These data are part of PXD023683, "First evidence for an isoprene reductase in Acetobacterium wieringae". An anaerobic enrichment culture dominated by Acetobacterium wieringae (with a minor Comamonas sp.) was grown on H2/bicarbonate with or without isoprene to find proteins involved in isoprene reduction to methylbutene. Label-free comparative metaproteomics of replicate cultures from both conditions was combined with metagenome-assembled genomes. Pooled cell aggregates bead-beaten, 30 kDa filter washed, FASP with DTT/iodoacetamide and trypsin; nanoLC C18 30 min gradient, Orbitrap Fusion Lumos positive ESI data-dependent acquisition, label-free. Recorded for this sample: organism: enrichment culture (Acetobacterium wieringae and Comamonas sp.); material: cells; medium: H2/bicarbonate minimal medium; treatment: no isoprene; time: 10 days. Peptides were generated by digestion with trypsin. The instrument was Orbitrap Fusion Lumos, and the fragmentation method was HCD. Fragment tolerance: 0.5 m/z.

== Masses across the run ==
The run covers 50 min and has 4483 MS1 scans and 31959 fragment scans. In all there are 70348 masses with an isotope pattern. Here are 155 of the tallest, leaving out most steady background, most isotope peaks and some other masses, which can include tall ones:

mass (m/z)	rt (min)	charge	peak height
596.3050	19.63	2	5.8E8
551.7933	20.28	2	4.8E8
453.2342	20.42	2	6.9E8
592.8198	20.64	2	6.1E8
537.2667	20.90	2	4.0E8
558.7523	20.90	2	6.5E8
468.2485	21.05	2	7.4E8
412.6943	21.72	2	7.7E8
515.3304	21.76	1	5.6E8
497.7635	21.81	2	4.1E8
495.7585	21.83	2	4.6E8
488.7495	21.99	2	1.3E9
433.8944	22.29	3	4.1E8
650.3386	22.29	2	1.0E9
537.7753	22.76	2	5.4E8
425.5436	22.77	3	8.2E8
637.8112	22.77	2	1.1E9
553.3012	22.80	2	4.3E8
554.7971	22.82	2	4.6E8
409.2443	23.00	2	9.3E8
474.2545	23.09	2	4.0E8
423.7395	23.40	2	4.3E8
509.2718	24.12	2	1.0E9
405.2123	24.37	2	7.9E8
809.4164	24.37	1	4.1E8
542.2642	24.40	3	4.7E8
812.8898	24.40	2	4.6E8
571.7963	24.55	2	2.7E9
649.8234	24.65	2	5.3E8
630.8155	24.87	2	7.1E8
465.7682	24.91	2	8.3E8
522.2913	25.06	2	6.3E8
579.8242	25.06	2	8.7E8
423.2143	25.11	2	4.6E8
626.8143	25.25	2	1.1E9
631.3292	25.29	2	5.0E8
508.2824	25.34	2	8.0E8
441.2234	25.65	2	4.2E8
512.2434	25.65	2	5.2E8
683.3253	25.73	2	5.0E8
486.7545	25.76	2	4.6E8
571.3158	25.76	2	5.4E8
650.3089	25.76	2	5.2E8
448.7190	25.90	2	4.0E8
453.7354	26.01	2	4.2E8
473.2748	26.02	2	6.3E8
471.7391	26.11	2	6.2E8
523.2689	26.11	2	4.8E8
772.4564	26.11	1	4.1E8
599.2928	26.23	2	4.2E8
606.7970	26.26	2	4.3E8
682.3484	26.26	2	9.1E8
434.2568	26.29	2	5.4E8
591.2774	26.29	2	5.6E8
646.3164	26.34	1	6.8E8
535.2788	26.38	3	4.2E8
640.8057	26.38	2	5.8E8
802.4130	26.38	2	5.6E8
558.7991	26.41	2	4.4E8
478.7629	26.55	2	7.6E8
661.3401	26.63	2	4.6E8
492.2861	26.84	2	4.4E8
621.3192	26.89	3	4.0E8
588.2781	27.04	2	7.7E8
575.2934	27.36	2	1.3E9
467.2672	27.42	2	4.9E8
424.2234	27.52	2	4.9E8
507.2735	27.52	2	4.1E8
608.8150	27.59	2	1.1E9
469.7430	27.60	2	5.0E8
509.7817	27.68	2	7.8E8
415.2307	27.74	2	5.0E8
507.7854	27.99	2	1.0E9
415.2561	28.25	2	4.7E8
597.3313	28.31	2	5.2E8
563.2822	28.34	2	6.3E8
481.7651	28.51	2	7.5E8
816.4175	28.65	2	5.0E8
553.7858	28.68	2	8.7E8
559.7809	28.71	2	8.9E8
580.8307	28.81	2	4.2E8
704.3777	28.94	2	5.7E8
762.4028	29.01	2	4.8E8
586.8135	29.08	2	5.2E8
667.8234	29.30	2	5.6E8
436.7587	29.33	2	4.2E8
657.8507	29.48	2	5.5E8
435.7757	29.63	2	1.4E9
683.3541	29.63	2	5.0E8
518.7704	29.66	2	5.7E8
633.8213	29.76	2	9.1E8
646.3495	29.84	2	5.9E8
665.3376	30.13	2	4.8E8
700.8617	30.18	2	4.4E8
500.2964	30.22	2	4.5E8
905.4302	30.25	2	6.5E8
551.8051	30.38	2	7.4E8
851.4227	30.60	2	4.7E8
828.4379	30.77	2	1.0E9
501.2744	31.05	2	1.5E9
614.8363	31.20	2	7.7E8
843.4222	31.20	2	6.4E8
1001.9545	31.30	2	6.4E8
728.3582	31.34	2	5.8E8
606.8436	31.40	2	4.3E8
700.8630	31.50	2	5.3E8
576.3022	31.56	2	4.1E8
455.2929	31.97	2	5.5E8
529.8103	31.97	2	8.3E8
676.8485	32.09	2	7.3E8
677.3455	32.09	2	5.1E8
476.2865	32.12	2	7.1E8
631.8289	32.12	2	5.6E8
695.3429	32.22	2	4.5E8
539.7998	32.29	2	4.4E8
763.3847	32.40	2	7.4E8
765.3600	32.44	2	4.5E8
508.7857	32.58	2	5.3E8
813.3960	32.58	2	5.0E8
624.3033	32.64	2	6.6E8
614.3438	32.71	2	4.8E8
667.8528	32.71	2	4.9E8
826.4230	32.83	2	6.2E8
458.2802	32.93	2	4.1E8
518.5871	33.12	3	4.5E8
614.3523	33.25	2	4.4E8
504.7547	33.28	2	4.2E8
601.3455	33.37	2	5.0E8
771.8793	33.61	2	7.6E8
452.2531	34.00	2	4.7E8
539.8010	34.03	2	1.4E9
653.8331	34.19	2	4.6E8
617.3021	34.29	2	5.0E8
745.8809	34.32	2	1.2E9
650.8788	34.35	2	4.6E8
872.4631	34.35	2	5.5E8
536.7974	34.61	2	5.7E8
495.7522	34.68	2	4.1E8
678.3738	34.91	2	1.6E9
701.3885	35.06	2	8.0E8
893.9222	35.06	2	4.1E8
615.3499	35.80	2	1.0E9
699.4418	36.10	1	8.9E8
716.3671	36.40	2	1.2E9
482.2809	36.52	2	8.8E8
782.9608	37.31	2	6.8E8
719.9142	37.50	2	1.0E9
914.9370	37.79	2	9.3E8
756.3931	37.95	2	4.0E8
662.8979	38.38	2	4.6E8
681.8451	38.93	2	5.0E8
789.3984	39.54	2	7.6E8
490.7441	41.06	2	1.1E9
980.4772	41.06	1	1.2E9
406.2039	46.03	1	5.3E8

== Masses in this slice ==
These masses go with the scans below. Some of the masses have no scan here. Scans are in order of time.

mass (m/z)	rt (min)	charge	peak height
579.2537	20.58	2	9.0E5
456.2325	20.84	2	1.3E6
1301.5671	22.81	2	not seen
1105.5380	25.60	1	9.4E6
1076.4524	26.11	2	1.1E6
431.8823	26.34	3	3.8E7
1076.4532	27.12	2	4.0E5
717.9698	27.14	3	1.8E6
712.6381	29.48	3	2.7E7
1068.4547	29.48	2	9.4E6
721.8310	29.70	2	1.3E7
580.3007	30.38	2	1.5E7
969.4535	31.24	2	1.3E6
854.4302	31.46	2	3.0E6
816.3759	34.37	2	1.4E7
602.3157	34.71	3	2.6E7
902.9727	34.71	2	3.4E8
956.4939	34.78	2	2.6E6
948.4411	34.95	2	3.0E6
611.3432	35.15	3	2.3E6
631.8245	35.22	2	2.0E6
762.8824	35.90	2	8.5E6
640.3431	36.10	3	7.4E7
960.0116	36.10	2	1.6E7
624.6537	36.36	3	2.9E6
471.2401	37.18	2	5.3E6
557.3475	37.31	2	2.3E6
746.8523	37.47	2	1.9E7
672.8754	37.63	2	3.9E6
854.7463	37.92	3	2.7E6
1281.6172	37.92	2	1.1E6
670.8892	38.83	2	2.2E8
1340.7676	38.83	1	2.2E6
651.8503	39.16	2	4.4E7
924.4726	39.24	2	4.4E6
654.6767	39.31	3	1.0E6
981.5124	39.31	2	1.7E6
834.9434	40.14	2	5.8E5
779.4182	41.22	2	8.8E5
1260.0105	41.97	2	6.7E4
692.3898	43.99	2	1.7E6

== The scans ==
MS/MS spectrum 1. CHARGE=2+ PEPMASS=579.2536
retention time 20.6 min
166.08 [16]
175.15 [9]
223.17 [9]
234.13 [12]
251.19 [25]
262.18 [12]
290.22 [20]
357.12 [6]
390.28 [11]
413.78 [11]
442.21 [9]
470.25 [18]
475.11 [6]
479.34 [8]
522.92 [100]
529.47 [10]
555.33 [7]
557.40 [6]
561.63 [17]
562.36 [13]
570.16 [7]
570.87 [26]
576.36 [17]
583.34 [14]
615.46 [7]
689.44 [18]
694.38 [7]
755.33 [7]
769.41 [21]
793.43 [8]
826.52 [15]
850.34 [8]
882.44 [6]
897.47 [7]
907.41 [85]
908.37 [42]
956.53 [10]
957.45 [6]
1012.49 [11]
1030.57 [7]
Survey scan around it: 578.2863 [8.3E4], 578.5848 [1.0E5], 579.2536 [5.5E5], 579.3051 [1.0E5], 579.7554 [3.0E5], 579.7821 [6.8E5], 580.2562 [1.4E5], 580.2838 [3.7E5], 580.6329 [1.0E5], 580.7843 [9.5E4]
Potential peptides: {"IHGGMEQDDR": 0.99}
Peak identities:
y_1: 175.15
a_2: 223.17
b_2: 251.19
y_2 or b_3-H2O: 290.22
b_5-NH3: 479.34
y_9(2+): 522.92
p-H2O(2+): 570.16
y_6: 793.43
y_7: 850.34
y_8: 907.41
y_8 isotope: 908.37

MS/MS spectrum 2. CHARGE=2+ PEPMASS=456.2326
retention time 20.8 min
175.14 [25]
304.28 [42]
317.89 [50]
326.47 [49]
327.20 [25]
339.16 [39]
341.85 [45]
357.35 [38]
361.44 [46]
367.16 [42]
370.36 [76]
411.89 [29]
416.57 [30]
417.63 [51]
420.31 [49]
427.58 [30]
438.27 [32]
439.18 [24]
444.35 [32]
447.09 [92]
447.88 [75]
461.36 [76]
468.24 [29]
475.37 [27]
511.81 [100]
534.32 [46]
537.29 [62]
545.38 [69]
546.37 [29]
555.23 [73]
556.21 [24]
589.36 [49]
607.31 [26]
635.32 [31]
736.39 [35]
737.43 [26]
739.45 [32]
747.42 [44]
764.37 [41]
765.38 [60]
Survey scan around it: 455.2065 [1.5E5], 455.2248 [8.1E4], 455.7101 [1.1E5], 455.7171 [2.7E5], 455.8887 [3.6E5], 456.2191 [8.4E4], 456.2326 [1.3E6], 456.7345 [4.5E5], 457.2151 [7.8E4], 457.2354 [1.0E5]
Potential peptides: {"GDGHTSPLK": 0.99}
Peak identities:
b_4-H2O(2+): 175.14
y_6(2+): 341.85
y_3: 357.35
b_4: 367.16
y_7(2+): 370.36
y_4: 444.35
p-H2O(2+): 447.09
b_5: 468.24
y_5: 545.38
y_5 isotope: 546.37
b_6: 555.23
b_6 isotope: 556.21
y_7: 739.45
b_8-H2O: 747.42
b_8: 765.38

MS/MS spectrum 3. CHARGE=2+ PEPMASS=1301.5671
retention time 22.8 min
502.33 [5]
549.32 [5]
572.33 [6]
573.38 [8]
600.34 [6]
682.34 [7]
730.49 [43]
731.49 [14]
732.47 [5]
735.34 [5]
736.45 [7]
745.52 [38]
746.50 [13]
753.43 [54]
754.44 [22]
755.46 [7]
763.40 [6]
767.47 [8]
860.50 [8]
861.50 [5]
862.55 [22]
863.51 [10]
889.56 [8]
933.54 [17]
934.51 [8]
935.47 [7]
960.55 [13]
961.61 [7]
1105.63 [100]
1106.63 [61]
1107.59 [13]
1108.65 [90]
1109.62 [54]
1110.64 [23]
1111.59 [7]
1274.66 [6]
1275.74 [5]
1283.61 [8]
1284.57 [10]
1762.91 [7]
Potential peptides: no confident match

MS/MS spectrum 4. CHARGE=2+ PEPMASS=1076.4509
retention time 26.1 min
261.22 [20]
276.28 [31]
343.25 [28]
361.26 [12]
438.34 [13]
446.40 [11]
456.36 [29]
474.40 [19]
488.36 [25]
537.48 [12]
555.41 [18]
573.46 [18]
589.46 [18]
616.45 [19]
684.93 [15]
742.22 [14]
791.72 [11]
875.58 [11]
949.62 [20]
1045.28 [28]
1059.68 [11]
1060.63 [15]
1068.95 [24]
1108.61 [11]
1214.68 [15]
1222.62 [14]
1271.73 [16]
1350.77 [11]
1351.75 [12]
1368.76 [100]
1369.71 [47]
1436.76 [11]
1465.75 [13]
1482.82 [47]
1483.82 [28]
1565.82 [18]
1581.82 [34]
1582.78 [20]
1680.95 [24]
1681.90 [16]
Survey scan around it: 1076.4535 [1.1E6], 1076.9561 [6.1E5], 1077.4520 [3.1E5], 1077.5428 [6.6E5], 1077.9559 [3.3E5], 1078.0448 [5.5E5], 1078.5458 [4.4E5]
Potential peptides: {"M(ox)TYQEAMDQYGSDKPDTR": 0.65, "MTYQEAM(ox)DQYGSDKPDTR": 0.25}
Peak identities for the leading candidate:
y_2: 276.28
y_4: 488.36
y_5: 616.45
y_8: 875.58
y_13-H2O: 1465.75

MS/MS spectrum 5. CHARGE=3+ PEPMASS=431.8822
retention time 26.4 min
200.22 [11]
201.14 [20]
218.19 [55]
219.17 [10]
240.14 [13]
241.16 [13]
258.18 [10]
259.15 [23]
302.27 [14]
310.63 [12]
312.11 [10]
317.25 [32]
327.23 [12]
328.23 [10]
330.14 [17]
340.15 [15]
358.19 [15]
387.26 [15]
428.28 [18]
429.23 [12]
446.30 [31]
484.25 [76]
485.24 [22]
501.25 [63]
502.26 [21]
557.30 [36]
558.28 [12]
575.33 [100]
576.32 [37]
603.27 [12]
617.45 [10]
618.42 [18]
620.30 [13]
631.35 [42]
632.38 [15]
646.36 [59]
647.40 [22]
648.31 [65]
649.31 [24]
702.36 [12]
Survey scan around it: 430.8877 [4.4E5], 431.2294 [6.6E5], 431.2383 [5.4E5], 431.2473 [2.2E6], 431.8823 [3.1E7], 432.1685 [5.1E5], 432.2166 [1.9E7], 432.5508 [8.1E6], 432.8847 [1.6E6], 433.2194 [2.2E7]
Potential peptides: {"KEENFAEEVAK": 0.99}
Peak identities:
y_2-NH3: 201.14
y_2: 218.19
b_2-H2O: 240.14
b_2: 258.18
y_3: 317.25
b_3: 387.26
y_4-H2O: 428.28
y_4: 446.30
b_4-NH3: 484.25
b_4-NH3 isotope: 485.24
b_4: 501.25
b_4 isotope: 502.26
y_5: 575.33
y_5 isotope: 576.32
y_6: 646.36
y_6 isotope: 647.40
b_5: 648.31
b_5 isotope: 649.31

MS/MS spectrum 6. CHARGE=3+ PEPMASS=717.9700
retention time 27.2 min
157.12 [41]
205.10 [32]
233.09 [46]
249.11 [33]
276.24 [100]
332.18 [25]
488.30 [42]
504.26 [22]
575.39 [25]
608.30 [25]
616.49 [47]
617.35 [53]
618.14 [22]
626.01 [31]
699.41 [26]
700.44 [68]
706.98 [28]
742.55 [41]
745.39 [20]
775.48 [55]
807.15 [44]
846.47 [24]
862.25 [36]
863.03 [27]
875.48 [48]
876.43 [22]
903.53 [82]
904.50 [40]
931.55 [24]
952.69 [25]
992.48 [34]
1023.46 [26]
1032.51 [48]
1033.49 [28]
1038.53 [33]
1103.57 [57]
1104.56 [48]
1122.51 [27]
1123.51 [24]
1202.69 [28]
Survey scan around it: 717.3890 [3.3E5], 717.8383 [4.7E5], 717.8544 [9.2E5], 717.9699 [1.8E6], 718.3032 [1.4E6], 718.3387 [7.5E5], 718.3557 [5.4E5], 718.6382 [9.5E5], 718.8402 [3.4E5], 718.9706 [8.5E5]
Potential peptides: {"M(ox)TYQEAMDQYGSDKPDTR": 0.95}
Peak identities:
y_1-H2O: 157.12
b_2: 249.11
y_2: 276.24
y_4: 488.30
y_5: 616.49
y_12(2+): 706.98
y_13(2+): 742.55
y_14(2+): 807.15
y_8: 875.48
y_8 isotope: 876.43
y_16(2+): 952.69
y_9: 1038.53

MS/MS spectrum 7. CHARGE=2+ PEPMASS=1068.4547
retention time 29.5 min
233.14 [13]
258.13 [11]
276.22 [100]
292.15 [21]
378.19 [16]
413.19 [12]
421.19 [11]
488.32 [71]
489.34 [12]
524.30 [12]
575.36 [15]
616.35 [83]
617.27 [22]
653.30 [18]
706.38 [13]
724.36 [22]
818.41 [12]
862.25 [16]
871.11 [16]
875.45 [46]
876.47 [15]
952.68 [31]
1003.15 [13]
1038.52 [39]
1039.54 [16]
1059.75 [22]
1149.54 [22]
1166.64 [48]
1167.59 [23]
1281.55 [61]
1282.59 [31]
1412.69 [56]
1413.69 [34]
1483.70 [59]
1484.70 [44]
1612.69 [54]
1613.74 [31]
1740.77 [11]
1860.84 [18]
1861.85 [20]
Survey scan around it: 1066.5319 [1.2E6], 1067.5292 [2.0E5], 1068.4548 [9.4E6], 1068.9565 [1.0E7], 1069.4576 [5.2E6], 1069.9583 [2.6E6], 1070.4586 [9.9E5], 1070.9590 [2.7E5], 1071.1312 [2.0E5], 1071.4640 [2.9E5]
Against scan 6, this peptide measures about 15.99 Da lighter. Shared peaks include that scan's y_2, y_4, y_5, y_8, y_9 and y_16(2+). Moved by the same mass: scan 6's b_2 to 233.14.
Potential peptides: {"MTYQEAMDQYGSDKPDTR": 0.99}
Peak identities:
b_2: 233.14
y_2-H2O: 258.13
y_2: 276.22
b_3-H2O: 378.19
y_4: 488.32
y_4 isotope: 489.34
b_4: 524.30
y_5: 616.35
y_5 isotope: 617.27
b_5: 653.30
b_6-H2O: 706.38
b_6: 724.36
y_7: 818.41
y_15(2+): 871.11
y_8: 875.45
y_8 isotope: 876.47
y_16(2+): 952.68
y_17(2+): 1003.15
y_9: 1038.52
y_9 isotope: 1039.54
p-H2O(2+): 1059.75
y_10-NH3: 1149.54
y_10: 1166.64
y_10 isotope: 1167.59
y_11: 1281.55
y_11 isotope: 1282.59
y_12: 1412.69
y_12 isotope: 1413.69
y_13: 1483.70
y_13 isotope: 1484.70
y_14: 1612.69
y_14 isotope: 1613.74
y_15: 1740.77
b_16: 1860.84
b_16 isotope: 1861.85

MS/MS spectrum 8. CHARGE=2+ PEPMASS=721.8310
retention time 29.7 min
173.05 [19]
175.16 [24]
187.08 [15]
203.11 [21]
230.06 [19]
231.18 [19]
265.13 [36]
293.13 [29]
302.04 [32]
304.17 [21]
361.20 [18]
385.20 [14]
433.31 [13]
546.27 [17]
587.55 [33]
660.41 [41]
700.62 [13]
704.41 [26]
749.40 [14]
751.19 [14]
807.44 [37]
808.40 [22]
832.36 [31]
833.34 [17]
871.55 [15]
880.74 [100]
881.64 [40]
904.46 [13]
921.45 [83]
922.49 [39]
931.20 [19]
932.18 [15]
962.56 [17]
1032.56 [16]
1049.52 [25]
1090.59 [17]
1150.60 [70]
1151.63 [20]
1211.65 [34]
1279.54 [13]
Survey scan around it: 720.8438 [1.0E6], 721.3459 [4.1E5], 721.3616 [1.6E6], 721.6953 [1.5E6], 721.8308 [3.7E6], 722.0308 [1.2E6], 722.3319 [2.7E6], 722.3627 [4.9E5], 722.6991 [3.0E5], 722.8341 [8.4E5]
Potential peptides: {"YETQNFNLEER": 0.99}
Peak identities:
y_1: 175.16
a_2: 265.13
b_2: 293.13
y_2: 304.17
y_3: 433.31
y_4: 546.27
y_5: 660.41
y_6: 807.44
y_6 isotope: 808.40
y_7-NH3: 904.46
y_7: 921.45
y_7 isotope: 922.49
y_8-NH3: 1032.56
y_8: 1049.52
y_9: 1150.60
y_9 isotope: 1151.63
y_10: 1279.54

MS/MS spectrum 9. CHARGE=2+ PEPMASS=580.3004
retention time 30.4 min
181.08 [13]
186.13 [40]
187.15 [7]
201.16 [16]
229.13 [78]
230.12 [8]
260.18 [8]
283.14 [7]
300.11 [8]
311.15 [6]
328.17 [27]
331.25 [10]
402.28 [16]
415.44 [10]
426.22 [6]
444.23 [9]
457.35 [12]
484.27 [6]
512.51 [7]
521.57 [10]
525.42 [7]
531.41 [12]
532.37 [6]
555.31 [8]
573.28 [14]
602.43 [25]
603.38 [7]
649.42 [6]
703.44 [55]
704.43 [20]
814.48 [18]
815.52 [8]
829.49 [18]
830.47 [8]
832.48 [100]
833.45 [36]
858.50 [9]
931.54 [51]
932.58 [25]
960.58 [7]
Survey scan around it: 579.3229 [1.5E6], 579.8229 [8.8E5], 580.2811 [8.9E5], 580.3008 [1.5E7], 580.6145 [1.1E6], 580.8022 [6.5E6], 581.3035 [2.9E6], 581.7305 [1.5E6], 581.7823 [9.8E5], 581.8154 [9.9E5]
Potential peptides: {"(carb)-GQVETAEAAIK": 0.40, "none of these": 0.60}
Peak identities:
a_2: 201.16
b_2: 229.13
y_2: 260.18
a_3: 300.11
b_3-NH3: 311.15
b_3: 328.17
y_3: 331.25
y_4: 402.28
b_4 or y_9-H2O(2+): 457.35
y_10-H2O(2+): 521.57
y_5: 531.41
y_5 isotope: 532.37
y_6: 602.43
y_6 isotope: 603.38
y_7: 703.44
y_7 isotope: 704.43
y_8-H2O: 814.48
b_8: 829.49
b_8 isotope: 830.47
y_8: 832.48
y_8 isotope: 833.45
y_9: 931.54
y_9 isotope: 932.58

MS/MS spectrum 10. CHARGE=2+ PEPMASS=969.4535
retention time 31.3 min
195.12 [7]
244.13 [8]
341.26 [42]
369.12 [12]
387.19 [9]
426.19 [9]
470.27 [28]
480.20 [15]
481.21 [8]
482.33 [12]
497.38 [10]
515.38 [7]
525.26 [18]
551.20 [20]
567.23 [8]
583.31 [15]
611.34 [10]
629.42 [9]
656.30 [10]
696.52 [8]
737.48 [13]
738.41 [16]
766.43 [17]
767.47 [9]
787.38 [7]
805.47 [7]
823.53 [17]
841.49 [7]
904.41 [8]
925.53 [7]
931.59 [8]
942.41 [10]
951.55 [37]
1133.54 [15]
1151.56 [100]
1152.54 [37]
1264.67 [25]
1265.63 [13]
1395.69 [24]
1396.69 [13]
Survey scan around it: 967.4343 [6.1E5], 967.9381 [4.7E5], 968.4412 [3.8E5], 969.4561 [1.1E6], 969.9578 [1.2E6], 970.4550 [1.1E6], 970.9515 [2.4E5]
Potential peptides: {"EAGEGVMLPSTESVSTDTK": 0.90}
Peak identities:
b_4-H2O: 369.12
b_4: 387.19
b_5-H2O: 426.19
a_6: 515.38
b_6-H2O: 525.26
y_5: 551.20
y_11-H2O(2+): 567.23
b_7-H2O: 656.30
y_7: 737.48
b_8: 787.38
y_11-H2O: 1133.54
y_11: 1151.56
y_11 isotope: 1152.54
y_12: 1264.67
y_12 isotope: 1265.63
y_13: 1395.69
y_13 isotope: 1396.69

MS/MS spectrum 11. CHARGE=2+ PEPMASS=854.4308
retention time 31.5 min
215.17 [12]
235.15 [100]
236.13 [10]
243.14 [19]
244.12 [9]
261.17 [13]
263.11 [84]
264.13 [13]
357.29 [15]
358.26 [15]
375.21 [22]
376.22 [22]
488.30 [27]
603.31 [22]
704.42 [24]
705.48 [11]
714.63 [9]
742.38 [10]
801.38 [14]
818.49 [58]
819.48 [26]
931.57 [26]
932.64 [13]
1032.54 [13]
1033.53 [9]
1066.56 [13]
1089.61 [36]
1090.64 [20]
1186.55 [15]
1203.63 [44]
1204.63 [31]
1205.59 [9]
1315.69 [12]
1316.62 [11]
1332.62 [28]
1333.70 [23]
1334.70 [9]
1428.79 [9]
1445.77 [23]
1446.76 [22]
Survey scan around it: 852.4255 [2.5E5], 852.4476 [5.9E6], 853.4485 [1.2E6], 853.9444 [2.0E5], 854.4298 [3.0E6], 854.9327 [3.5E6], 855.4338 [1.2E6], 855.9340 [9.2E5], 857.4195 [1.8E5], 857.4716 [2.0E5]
Potential peptides: {"YVLENGTINTN(deam)LNNK": 0.95}
Peak identities:
a_2: 235.15
y_2-H2O: 243.14
y_2: 261.17
b_2: 263.11
y_3-H2O: 357.29
y_3: 375.21
b_3: 376.22
y_4: 488.30
y_5: 603.31
y_6: 704.42
y_6 isotope: 705.48
y_13-H2O(2+): 714.63
y_7-NH3: 801.38
y_7: 818.49
y_7 isotope: 819.48
y_8: 931.57
y_8 isotope: 932.64
y_9: 1032.54
y_9 isotope: 1033.53
y_10: 1089.61
y_10 isotope: 1090.64
y_11-NH3: 1186.55
y_11: 1203.63
y_11 isotope: 1204.63
b_12-H2O: 1315.69
y_12: 1332.62
b_12: 1333.70
b_12 isotope: 1334.70
y_13-NH3: 1428.79
y_13: 1445.77
y_13 isotope: 1446.76

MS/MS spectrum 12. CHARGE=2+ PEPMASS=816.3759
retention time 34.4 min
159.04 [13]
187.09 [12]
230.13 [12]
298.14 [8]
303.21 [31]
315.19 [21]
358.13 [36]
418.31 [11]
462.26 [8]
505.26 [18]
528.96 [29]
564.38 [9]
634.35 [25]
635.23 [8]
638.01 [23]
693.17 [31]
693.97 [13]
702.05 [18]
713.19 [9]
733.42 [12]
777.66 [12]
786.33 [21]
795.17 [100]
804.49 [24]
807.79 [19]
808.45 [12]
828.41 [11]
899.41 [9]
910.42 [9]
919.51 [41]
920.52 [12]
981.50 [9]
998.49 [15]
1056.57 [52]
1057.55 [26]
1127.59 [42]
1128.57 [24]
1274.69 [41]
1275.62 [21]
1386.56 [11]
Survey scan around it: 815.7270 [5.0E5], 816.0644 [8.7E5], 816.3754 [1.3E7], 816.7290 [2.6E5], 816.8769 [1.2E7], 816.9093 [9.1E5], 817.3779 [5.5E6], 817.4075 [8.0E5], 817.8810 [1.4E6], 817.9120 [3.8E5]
Potential peptides: {"(carb)-WQFAHDAVSEDGVK": 0.85, "none of these": 0.15}
Peak identities:
Imm-W: 159.04
b_1: 230.13
y_3: 303.21
b_2: 358.13
y_4: 418.31
b_3: 505.26
y_10(2+): 528.96
y_11(2+): 564.38
y_6: 634.35
y_6 isotope: 635.23
y_12(2+): 638.01
y_13(2+): 702.05
y_7: 733.42
y_8: 804.49
b_6: 828.41
b_7: 899.41
y_9: 919.51
y_9 isotope: 920.52
b_8-NH3: 981.50
b_8: 998.49
y_10: 1056.57
y_10 isotope: 1057.55
y_11: 1127.59
y_11 isotope: 1128.57
y_12: 1274.69
y_12 isotope: 1275.62
b_12: 1386.56

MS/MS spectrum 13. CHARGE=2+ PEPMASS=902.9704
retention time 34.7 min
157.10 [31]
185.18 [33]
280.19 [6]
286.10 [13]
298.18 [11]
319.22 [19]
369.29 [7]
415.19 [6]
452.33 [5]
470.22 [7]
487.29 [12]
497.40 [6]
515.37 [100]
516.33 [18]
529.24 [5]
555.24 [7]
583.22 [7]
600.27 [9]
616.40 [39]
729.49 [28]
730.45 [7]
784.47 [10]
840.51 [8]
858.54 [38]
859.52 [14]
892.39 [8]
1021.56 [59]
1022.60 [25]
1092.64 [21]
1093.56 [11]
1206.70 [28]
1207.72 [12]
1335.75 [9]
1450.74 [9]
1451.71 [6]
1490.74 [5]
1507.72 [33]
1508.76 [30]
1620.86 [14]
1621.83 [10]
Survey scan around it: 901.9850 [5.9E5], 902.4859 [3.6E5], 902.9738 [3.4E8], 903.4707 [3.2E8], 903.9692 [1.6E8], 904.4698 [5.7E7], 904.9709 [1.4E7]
Potential peptides: {"AILGDENAYELTPVTAK": 0.99}
Peak identities:
a_2: 157.10
b_2: 185.18
b_3-H2O: 280.19
b_3: 298.18
y_3: 319.22
b_5-H2O: 452.33
b_5: 470.22
y_5-H2O: 497.40
y_5: 515.37
y_5 isotope: 516.33
y_6: 616.40
y_7: 729.49
y_7 isotope: 730.45
b_8: 784.47
y_8-H2O: 840.51
y_8: 858.54
y_8 isotope: 859.52
y_9: 1021.56
y_9 isotope: 1022.60
y_10: 1092.64
y_10 isotope: 1093.56
y_11: 1206.70
y_11 isotope: 1207.72
y_12: 1335.75
y_13: 1450.74
y_13 isotope: 1451.71
y_14-NH3: 1490.74
y_14: 1507.72
y_14 isotope: 1508.76
y_15: 1620.86
y_15 isotope: 1621.83

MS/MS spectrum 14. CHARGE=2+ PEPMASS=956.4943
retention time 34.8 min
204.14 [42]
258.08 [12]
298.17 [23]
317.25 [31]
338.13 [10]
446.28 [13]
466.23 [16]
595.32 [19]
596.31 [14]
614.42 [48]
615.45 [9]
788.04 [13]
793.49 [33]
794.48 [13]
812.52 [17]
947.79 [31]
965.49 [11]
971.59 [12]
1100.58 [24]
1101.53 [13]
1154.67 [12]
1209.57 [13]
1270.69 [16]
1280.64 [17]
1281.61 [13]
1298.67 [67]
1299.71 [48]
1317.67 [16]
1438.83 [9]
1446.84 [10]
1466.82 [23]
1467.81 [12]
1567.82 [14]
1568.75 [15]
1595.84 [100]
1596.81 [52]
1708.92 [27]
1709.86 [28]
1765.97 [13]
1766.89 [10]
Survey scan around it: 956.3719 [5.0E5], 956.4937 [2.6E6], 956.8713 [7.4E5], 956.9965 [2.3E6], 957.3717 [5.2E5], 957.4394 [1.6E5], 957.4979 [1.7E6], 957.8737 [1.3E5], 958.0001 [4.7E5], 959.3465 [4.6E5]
Potential peptides: {"(pyro)-QLLQEYGREPTPAEIGK": 0.99}
Peak identities:
y_2: 204.14
y_3: 317.25
b_3: 338.13
y_4: 446.28
b_4: 466.23
b_5: 595.32
y_6: 614.42
y_6 isotope: 615.45
y_14(2+): 788.04
y_8: 812.52
p-H2O(2+): 947.79
b_8: 971.59
b_9: 1100.58
b_9 isotope: 1101.53
y_11: 1154.67
a_11: 1270.69
b_11-H2O: 1280.64
b_11: 1298.67
b_11 isotope: 1299.71
y_12: 1317.67
y_13: 1446.84
b_13: 1466.82
b_13 isotope: 1467.81
a_14: 1567.82
b_14: 1595.84
b_14 isotope: 1596.81
b_15: 1708.92
b_15 isotope: 1709.86
b_16: 1765.97
b_16 isotope: 1766.89

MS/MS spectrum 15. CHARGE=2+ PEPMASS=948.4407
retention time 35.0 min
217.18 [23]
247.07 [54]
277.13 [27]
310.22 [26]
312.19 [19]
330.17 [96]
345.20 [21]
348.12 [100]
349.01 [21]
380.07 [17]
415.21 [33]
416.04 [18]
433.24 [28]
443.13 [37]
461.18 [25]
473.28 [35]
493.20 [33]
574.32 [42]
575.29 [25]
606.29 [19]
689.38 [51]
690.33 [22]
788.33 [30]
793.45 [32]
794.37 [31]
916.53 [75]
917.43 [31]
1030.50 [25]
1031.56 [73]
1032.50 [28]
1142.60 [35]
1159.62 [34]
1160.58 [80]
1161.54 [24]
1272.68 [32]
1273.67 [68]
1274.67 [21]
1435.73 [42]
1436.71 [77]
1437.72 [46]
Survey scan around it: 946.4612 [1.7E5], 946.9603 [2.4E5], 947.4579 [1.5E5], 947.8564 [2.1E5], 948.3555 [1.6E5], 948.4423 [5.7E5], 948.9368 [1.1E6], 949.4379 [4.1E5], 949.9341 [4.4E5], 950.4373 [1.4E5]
Potential peptides: {"MDTIYLENGAVDTYYK": 0.99}
Peak identities:
b_2: 247.07
y_2: 310.22
b_3-H2O: 330.17
b_3: 348.12
a_4: 433.24
b_4: 461.18
y_3: 473.28
y_4: 574.32
b_5-H2O: 606.29
y_5: 689.38
y_5 isotope: 690.33
y_6: 788.33
y_8: 916.53
y_8 isotope: 917.43
y_9: 1030.50
y_10: 1159.62
y_11: 1272.68
y_12: 1435.73

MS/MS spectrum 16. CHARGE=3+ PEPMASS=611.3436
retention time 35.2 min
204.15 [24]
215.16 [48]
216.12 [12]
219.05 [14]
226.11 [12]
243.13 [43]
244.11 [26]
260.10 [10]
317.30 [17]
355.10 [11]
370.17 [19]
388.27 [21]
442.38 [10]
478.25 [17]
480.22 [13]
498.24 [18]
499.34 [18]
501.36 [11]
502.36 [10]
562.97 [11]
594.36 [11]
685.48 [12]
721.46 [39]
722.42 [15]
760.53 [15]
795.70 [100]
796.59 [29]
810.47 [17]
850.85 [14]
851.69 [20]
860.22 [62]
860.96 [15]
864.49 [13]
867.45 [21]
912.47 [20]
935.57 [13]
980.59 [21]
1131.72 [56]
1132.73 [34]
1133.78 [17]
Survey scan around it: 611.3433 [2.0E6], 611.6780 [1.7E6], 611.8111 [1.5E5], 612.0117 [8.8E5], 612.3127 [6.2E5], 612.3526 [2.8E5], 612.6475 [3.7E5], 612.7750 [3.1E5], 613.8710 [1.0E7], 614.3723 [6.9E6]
Potential peptides: {"IEAGSDKPVTLGYLALGK": 0.99}
Peak identities:
y_2: 204.15
a_2: 215.16
b_2: 243.13
y_3: 317.30
y_4-H2O: 370.17
y_4: 388.27
y_5: 501.36
y_7: 721.46
y_7 isotope: 722.42
y_16(2+): 795.70
y_17(2+): 860.22
y_9: 935.57
y_11: 1131.72
y_11 isotope: 1132.73

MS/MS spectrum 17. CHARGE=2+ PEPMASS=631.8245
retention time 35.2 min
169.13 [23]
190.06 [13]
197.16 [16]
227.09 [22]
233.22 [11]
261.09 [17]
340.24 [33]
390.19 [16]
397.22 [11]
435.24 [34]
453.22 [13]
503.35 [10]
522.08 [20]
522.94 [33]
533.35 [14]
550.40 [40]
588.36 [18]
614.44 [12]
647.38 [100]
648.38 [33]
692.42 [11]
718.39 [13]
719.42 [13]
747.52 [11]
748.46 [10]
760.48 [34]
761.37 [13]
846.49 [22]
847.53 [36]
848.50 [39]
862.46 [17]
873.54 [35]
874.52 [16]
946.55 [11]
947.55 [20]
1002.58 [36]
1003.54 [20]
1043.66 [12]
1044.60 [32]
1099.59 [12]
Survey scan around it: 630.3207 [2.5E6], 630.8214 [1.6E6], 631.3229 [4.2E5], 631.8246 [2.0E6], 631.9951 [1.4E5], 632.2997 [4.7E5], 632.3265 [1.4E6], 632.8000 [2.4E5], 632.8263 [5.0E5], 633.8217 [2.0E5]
Potential peptides: {"YPELLPDYPR": 0.99}
Peak identities:
a_2: 233.22
b_2: 261.09
b_3: 390.19
y_3: 435.24
b_4: 503.35
y_4-NH3: 533.35
y_4: 550.40
a_5: 588.36
y_5: 647.38
y_5 isotope: 648.38
y_6: 760.48
y_6 isotope: 761.37
y_7: 873.54
y_7 isotope: 874.52
y_8: 1002.58
y_8 isotope: 1003.54
y_9: 1099.59

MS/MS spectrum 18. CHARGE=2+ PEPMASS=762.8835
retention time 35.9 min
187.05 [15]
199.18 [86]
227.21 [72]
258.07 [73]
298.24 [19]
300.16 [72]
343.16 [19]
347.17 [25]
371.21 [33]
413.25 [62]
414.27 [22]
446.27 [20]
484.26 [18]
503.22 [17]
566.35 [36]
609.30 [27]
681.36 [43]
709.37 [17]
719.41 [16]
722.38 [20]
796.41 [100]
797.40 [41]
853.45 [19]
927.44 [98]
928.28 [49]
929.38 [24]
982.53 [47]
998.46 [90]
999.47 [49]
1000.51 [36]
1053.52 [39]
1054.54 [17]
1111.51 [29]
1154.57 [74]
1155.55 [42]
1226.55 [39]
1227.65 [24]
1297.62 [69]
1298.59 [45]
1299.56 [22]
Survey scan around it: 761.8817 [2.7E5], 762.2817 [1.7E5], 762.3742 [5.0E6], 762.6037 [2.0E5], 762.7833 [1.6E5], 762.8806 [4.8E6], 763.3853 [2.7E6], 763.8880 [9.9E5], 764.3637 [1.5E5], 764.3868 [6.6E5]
Potential peptides: none found

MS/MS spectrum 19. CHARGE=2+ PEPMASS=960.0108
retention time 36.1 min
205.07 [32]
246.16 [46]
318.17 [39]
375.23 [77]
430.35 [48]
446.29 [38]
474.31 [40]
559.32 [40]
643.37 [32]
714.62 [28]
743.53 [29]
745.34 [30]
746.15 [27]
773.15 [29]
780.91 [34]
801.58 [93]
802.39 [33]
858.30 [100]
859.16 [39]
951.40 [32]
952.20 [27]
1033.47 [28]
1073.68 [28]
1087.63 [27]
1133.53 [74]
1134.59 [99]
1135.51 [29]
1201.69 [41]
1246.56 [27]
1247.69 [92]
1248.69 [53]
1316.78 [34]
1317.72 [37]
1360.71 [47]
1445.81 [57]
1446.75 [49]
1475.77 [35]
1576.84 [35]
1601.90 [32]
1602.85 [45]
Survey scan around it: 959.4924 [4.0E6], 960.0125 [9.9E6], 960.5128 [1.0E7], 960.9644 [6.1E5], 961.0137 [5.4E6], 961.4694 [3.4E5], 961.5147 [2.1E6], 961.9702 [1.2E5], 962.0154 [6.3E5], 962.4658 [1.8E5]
Potential peptides: {"GFIGVEDNKTDAIEALVK": 0.99}
Peak identities:
b_2: 205.07
y_2: 246.16
b_3: 318.17
b_4: 375.23
y_4: 430.35
a_5: 446.29
b_5: 474.31
y_5: 559.32
y_13-H2O(2+): 714.62
y_7: 743.53
b_14(2+): 745.34
y_14(2+): 773.15
b_15(2+): 780.91
y_15(2+): 801.58
p-H2O(2+): 951.40
a_10: 1033.47
y_10: 1087.63
y_11: 1201.69
b_12: 1247.69
b_12 isotope: 1248.69
y_12: 1316.78
b_13: 1360.71
y_13: 1445.81
y_13 isotope: 1446.75
y_15: 1601.90

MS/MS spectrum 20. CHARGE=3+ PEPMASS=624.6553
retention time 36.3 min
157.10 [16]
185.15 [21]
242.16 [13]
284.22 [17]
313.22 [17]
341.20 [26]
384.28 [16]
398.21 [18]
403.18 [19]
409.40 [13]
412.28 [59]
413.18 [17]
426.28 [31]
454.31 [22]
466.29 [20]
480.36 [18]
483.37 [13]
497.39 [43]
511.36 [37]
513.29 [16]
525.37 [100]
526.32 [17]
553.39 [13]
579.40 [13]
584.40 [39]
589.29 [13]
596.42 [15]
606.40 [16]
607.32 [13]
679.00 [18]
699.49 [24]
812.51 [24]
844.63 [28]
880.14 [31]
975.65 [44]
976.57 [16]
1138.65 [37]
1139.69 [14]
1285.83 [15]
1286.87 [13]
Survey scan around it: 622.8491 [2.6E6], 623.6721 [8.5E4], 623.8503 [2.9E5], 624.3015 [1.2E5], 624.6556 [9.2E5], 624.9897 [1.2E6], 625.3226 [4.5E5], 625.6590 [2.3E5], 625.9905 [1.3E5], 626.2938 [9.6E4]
Potential peptides: {"IADSEAFYYLDAPLKR": 0.99}
Peak identities:
y_1-H2O or a_2: 157.10
b_2: 185.15
y_4: 513.29
y_13(3+): 525.37
y_5: 584.40
y_11(2+): 679.00
y_6: 699.49
y_7: 812.51
y_14(2+): 844.63
y_15(2+): 880.14
y_8: 975.65
y_8 isotope: 976.57
y_9: 1138.65
y_9 isotope: 1139.69
y_10: 1285.83
y_10 isotope: 1286.87

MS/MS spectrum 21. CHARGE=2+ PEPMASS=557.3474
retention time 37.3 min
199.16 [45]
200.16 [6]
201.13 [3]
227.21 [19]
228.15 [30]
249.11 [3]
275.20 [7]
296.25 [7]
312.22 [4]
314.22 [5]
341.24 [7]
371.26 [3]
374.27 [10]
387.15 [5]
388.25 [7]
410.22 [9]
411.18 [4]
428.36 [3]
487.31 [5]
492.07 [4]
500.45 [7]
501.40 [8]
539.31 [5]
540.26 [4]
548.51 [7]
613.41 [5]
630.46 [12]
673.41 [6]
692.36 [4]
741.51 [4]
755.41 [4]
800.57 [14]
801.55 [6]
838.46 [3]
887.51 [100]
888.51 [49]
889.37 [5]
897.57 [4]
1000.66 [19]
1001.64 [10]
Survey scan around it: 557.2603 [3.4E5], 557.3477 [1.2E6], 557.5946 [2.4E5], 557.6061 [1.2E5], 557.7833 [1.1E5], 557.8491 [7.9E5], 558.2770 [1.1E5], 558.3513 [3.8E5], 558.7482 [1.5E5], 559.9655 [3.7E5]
Potential peptides: {"ILSGIELLGAK": 0.99}
Peak identities:
a_2: 199.16
b_2: 227.21
y_3: 275.20
b_3-H2O: 296.25
b_3: 314.22
y_4: 388.25
y_5: 501.40
p-H2O(2+): 548.51
y_6: 630.46
y_8: 800.57
y_8 isotope: 801.55
y_9: 887.51
y_9 isotope: 888.51
y_10: 1000.66
y_10 isotope: 1001.64

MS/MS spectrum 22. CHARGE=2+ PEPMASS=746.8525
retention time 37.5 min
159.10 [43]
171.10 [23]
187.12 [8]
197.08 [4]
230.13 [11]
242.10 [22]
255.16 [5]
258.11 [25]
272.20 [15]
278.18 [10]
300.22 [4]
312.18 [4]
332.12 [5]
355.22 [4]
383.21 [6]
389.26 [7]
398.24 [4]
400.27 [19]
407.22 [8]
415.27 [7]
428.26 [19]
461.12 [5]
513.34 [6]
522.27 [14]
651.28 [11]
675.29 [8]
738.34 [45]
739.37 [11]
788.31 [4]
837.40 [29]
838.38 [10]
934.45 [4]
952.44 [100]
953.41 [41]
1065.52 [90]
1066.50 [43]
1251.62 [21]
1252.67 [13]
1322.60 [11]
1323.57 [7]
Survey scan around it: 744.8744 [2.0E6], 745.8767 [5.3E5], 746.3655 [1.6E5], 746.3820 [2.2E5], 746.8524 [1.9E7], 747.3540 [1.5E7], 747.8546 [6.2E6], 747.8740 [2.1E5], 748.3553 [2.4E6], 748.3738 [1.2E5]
Potential peptides: {"GLAWIDVSEDEMK": 0.99}
Peak identities:
Imm-W: 159.10
b_2: 171.10
b_3: 242.10
y_2: 278.18
y_3-H2O: 389.26
a_4: 400.27
y_3: 407.22
b_4: 428.26
a_5: 513.34
y_4: 522.27
y_5: 651.28
y_6: 738.34
y_6 isotope: 739.37
y_7: 837.40
y_7 isotope: 838.38
y_8-H2O: 934.45
y_8: 952.44
y_8 isotope: 953.41
y_9: 1065.52
y_9 isotope: 1066.50
y_10: 1251.62
y_10 isotope: 1252.67
y_11: 1322.60
y_11 isotope: 1323.57

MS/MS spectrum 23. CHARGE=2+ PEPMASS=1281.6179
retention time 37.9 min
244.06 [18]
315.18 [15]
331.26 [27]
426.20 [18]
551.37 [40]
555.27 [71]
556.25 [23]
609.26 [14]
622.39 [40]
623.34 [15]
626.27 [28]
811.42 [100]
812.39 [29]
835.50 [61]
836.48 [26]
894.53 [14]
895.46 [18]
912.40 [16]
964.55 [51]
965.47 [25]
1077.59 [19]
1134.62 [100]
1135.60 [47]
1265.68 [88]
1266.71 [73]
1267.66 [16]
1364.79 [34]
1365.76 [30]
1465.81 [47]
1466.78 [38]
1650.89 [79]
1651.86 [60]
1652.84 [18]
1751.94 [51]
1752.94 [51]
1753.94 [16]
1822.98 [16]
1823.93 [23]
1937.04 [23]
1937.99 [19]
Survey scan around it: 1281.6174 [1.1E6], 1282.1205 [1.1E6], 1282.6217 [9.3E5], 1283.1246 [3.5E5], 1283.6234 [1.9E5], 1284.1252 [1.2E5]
Potential peptides: {"(pyro)-QTVNEANATGQTVMGLEGGVAGYGVR": 0.99}
Peak identities:
y_3: 331.26
b_4: 426.20
y_5: 551.37
b_5: 555.27
b_5 isotope: 556.25
b_6-NH3: 609.26
y_6: 622.39
y_6 isotope: 623.34
b_6: 626.27
b_8: 811.42
b_8 isotope: 812.39
y_9: 835.50
y_9 isotope: 836.48
b_9-H2O: 894.53
b_9-NH3: 895.46
b_9: 912.40
y_10: 964.55
y_10 isotope: 965.47
y_11: 1077.59
y_12: 1134.62
y_12 isotope: 1135.60
y_13: 1265.68
y_13 isotope: 1266.71
y_14: 1364.79
y_14 isotope: 1365.76
y_15: 1465.81
y_15 isotope: 1466.78
y_17: 1650.89
y_17 isotope: 1651.86
y_18: 1751.94
y_18 isotope: 1752.94
y_19: 1822.98
b_19-H2O: 1823.93
y_20: 1937.04
y_20 isotope: 1937.99

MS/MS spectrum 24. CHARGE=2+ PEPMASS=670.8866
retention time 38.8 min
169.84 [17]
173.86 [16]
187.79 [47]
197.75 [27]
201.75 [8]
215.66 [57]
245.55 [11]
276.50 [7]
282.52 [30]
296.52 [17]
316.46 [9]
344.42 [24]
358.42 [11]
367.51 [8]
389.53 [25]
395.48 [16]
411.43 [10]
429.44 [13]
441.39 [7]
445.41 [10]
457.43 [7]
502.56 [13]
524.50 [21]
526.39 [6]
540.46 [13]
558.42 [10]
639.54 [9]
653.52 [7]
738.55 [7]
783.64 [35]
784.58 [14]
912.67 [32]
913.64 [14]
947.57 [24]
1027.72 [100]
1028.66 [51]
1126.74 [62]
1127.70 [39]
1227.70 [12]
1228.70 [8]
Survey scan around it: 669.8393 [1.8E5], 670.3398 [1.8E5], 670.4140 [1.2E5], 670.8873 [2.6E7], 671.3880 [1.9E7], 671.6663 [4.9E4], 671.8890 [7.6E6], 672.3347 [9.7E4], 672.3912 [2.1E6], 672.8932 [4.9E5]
Potential peptides: {"LTVDEIPAILEK": 0.99}
Peak identities:
y_2: 276.50
b_3-H2O: 296.52
y_3: 389.53
b_4-H2O: 411.43
b_4: 429.44
y_4: 502.56
b_5-H2O: 540.46
b_5: 558.42
y_7: 783.64
y_7 isotope: 784.58
y_8: 912.67
y_8 isotope: 913.64
y_9: 1027.72
y_9 isotope: 1028.66
y_10: 1126.74
y_10 isotope: 1127.70
y_11: 1227.70
y_11 isotope: 1228.70

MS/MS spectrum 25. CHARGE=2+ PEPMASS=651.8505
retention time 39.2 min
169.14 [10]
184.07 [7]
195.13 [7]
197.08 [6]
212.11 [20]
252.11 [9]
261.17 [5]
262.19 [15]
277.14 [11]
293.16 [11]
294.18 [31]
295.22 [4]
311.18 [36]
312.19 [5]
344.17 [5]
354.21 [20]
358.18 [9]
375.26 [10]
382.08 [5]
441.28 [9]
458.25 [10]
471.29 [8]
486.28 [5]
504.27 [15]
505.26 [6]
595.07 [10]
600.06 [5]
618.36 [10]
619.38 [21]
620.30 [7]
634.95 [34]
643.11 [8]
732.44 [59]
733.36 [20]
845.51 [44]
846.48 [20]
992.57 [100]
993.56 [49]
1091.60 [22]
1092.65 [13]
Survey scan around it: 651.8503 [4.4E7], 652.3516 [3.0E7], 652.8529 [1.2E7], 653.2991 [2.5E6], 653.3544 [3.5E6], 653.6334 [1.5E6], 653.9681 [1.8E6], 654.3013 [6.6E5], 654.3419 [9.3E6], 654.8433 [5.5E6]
Potential peptides: {"NPVFILDEIDK": 0.99}
Peak identities:
a_2: 184.07
b_2-NH3: 195.13
b_2: 212.11
y_2: 262.19
b_3-H2O: 293.16
b_3-NH3: 294.18
b_3: 311.18
y_3-NH3: 358.18
y_3: 375.26
b_4-NH3: 441.28
b_4: 458.25
y_4-H2O: 486.28
y_4: 504.27
y_4 isotope: 505.26
y_10(2+): 595.07
y_5: 619.38
y_5 isotope: 620.30
p-H2O(2+): 643.11
y_6: 732.44
y_6 isotope: 733.36
y_7: 845.51
y_7 isotope: 846.48
y_8: 992.57
y_8 isotope: 993.56
y_9: 1091.60
y_9 isotope: 1092.65

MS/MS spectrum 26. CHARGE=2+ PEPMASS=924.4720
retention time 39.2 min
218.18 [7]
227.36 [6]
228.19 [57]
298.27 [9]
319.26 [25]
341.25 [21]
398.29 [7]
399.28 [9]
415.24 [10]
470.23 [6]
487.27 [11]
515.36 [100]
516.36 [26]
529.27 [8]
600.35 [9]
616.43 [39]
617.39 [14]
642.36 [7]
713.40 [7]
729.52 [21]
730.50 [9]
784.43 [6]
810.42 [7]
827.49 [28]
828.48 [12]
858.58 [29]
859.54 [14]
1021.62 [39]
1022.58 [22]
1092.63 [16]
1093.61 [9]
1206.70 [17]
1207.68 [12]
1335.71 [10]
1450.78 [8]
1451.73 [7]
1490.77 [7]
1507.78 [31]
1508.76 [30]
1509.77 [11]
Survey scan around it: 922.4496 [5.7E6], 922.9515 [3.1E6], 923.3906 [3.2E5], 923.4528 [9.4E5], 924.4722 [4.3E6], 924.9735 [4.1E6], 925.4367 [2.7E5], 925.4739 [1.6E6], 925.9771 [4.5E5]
Compared with scan 13, this peptide measures about 43.00 Da heavier. The peaks in common include scan 13's y_7, y_8, y_9, y_10, y_11, y_12, y_13 and y_14. Shifted by that mass: scan 13's b_2 to 228.19, b_3 to 341.25, b_8 to 827.49.
Potential peptides: {"(carb)-AILGDENAYELTPVTAK": 0.80, "none of these": 0.20}
Peak identities:
y_2: 218.18
b_2: 228.19
y_3: 319.26
b_3: 341.25
b_4: 398.29
y_5: 515.36
y_5 isotope: 516.36
y_6: 616.43
y_6 isotope: 617.39
b_6: 642.36
y_7: 729.52
y_7 isotope: 730.50
b_8-NH3: 810.42
b_8: 827.49
b_8 isotope: 828.48
y_8: 858.58
y_8 isotope: 859.54
y_9: 1021.62
y_9 isotope: 1022.58
y_10: 1092.63
y_10 isotope: 1093.61
y_11: 1206.70
y_11 isotope: 1207.68
y_12: 1335.71
y_13: 1450.78
y_13 isotope: 1451.73
y_14-NH3: 1490.77
y_14: 1507.78
y_14 isotope: 1508.76

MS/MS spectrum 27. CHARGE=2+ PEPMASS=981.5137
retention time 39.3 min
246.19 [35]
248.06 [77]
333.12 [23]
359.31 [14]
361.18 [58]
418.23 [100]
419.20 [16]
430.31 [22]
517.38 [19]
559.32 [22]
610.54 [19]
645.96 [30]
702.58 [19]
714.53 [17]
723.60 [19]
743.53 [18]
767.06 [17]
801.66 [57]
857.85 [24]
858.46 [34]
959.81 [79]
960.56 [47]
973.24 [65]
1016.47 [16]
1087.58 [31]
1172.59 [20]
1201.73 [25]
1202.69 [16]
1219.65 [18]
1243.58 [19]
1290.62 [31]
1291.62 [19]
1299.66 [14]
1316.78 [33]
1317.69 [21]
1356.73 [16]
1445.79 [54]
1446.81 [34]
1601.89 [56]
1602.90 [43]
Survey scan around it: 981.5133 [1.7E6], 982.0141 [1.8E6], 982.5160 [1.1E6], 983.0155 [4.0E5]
Against scan 19, the neutral mass is about 43.01 Da heavier. Shared peaks include that scan's y_5, y_7, y_10, y_11, y_12, y_13, y_15 and y_15(2+). Shifted by that mass: that scan's b_2 to 248.06, b_3 to 361.18, b_4 to 418.23, b_5 to 517.38, b_12 to 1290.62.
Potential peptides: {"(carb)-GFIGVEDNKTDAIEALVK": 0.85, "none of these": 0.15}
Peak identities:
y_2: 246.19
b_2: 248.06
a_3: 333.12
y_3: 359.31
b_3: 361.18
b_4: 418.23
b_4 isotope: 419.20
y_4: 430.31
b_5: 517.38
y_5: 559.32
b_11(2+): 610.54
b_12(2+): 645.96
b_13(2+): 702.58
y_13-H2O(2+): 714.53
y_13(2+): 723.60
y_7: 743.53
b_14(2+): 767.06
y_15(2+): 801.66
y_16(2+): 857.85
y_8: 858.46
y_10: 1087.58
y_11: 1201.73
y_11 isotope: 1202.69
b_11: 1219.65
b_12: 1290.62
b_12 isotope: 1291.62
y_12-NH3: 1299.66
y_12: 1316.78
y_12 isotope: 1317.69
y_13: 1445.79
y_13 isotope: 1446.81
y_15: 1601.89
y_15 isotope: 1602.90

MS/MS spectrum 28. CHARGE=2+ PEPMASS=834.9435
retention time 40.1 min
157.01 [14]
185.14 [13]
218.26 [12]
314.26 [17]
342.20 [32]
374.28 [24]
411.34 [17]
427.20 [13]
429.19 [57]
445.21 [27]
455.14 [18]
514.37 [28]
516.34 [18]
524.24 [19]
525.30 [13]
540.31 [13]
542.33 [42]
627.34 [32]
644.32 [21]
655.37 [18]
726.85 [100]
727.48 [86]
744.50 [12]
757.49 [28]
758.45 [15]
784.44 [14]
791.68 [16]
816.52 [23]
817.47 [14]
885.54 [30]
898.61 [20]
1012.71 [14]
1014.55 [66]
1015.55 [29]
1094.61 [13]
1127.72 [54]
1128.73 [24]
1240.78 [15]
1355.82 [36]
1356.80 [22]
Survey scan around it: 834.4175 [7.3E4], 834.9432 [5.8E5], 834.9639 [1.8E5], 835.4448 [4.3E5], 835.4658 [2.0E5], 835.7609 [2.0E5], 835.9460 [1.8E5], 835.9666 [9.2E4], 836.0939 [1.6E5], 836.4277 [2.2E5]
Potential peptides: {"SPEDLLEQLQAAGVAK": 0.99}
Peak identities:
a_2: 157.01
b_2: 185.14
y_2: 218.26
b_3: 314.26
y_4: 374.28
y_5-H2O: 427.20
b_4: 429.19
y_5: 445.21
a_5: 514.37
y_6: 516.34
b_5-H2O: 524.24
b_5: 542.33
a_6 or y_7-NH3: 627.34
y_7: 644.32
b_6: 655.37
y_8: 757.49
y_8 isotope: 758.45
b_7: 784.44
y_15(2+): 791.68
y_9: 885.54
y_10: 1014.55
y_10 isotope: 1015.55
y_11: 1127.72
y_11 isotope: 1128.73
y_12: 1240.78
y_13: 1355.82
y_13 isotope: 1356.80

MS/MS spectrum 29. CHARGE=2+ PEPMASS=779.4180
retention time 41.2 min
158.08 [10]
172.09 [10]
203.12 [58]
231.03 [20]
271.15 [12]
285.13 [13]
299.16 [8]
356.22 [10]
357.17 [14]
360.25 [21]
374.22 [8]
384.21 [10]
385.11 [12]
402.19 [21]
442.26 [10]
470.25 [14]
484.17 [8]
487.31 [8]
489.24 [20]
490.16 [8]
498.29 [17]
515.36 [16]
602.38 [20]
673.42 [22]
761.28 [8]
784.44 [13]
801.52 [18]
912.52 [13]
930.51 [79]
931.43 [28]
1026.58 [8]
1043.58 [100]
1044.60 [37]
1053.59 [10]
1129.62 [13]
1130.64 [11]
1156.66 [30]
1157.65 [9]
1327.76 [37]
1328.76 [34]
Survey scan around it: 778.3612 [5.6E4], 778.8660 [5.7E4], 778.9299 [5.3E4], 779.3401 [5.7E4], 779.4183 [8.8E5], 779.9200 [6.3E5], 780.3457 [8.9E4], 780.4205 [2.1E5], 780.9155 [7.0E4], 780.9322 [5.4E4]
Potential peptides: {"MVGNIIEQALEGGVK": 0.99}
Peak identities:
a_2: 203.12
b_2: 231.03
b_3-NH3: 271.15
y_3-H2O: 285.13
y_4: 360.25
a_4: 374.22
b_4-H2O: 384.21
b_4-NH3: 385.11
b_4: 402.19
a_5: 487.31
y_5: 489.24
y_5 isotope: 490.16
b_5-NH3: 498.29
b_5: 515.36
y_6: 602.38
y_7: 673.42
y_8-NH3: 784.44
y_8: 801.52
y_9-H2O: 912.52
y_9: 930.51
y_9 isotope: 931.43
y_10-NH3: 1026.58
y_10: 1043.58
y_10 isotope: 1044.60
y_11: 1156.66
y_11 isotope: 1157.65
y_13: 1327.76
y_13 isotope: 1328.76

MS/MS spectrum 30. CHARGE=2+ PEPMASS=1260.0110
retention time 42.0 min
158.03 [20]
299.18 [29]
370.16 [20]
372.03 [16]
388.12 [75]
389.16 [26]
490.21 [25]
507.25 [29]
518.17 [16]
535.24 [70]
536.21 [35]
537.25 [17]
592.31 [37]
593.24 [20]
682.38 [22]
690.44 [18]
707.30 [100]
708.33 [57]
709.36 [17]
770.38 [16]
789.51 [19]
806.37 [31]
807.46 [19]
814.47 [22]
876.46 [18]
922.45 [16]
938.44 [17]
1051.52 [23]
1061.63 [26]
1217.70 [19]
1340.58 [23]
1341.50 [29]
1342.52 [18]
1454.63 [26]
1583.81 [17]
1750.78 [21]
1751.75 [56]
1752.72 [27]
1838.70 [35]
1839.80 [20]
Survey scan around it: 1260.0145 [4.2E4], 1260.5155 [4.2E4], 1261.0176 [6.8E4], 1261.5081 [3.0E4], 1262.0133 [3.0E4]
Potential peptides: none found

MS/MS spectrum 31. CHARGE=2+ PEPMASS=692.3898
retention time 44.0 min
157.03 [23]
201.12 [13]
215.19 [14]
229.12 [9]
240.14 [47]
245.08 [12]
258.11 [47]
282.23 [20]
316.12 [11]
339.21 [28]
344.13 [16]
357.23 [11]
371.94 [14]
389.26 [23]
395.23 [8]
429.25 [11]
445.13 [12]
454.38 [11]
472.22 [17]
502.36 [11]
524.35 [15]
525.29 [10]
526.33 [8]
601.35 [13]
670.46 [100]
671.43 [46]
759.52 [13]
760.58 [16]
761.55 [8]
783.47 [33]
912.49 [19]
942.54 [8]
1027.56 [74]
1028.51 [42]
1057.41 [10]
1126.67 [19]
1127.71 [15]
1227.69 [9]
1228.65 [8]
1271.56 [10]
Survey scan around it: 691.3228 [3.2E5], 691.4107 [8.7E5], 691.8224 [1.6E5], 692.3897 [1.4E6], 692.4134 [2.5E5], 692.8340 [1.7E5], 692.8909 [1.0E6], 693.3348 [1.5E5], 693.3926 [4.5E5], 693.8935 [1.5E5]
Against scan 24, the neutral mass is about 43.01 Da heavier. The peaks in common include scan 24's y_3, y_4, y_7, y_8, y_9, y_10 and y_11. Shifted by that mass: that scan's b_4 to 472.22, b_5 to 601.35.
Potential peptides: {"(carb)-LTVDEIPAILEK": 0.85, "none of these": 0.15}
Peak identities:
b_1: 157.03
b_2-H2O: 240.14
b_2: 258.11
b_3-H2O: 339.21
b_3: 357.23
y_3: 389.26
b_4: 472.22
y_4: 502.36
b_5: 601.35
y_6: 670.46
y_6 isotope: 671.43
y_7: 783.47
y_8: 912.49
y_9: 1027.56
y_9 isotope: 1028.51
y_10: 1126.67
y_10 isotope: 1127.71
y_11: 1227.69
y_11 isotope: 1228.65

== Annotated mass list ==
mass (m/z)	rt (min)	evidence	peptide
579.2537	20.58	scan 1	IHGGMEQDDR
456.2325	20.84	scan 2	GDGHTSPLK
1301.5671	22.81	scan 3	unknown
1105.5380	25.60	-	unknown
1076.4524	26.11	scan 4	M(ox)TYQEAMDQYGSDKPDTR (site uncertain)
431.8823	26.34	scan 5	KEENFAEEVAK
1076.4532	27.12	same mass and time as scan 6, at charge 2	M(ox)TYQEAMDQYGSDKPDTR
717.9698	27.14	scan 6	M(ox)TYQEAMDQYGSDKPDTR
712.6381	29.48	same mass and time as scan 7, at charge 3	MTYQEAMDQYGSDKPDTR
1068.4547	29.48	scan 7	MTYQEAMDQYGSDKPDTR
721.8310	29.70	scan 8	YETQNFNLEER
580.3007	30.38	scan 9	(carb)-GQVETAEAAIK (only a guess)
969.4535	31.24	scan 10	EAGEGVMLPSTESVSTDTK
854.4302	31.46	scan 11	YVLENGTINTN(deam)LNNK
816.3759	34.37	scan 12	(carb)-WQFAHDAVSEDGVK
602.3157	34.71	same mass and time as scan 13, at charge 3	AILGDENAYELTPVTAK
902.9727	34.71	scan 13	AILGDENAYELTPVTAK
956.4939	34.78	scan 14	(pyro)-QLLQEYGREPTPAEIGK
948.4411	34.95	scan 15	MDTIYLENGAVDTYYK
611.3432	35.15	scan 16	IEAGSDKPVTLGYLALGK
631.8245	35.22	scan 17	YPELLPDYPR
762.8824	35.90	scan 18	unknown
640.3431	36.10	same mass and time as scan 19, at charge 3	GFIGVEDNKTDAIEALVK
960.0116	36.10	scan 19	GFIGVEDNKTDAIEALVK
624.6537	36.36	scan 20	IADSEAFYYLDAPLKR
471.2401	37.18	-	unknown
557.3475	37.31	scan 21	ILSGIELLGAK
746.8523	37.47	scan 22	GLAWIDVSEDEMK
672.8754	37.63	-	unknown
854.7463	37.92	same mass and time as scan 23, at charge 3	(pyro)-QTVNEANATGQTVMGLEGGVAGYGVR
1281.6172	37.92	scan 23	(pyro)-QTVNEANATGQTVMGLEGGVAGYGVR
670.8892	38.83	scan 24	LTVDEIPAILEK
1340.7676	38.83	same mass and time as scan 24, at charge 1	LTVDEIPAILEK
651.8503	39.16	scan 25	NPVFILDEIDK
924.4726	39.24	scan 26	(carb)-AILGDENAYELTPVTAK (uncertain)
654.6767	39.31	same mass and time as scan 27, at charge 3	(carb)-GFIGVEDNKTDAIEALVK
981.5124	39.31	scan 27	(carb)-GFIGVEDNKTDAIEALVK
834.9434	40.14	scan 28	SPEDLLEQLQAAGVAK
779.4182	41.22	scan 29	MVGNIIEQALEGGVK
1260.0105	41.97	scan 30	unknown
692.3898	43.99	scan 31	(carb)-LTVDEIPAILEK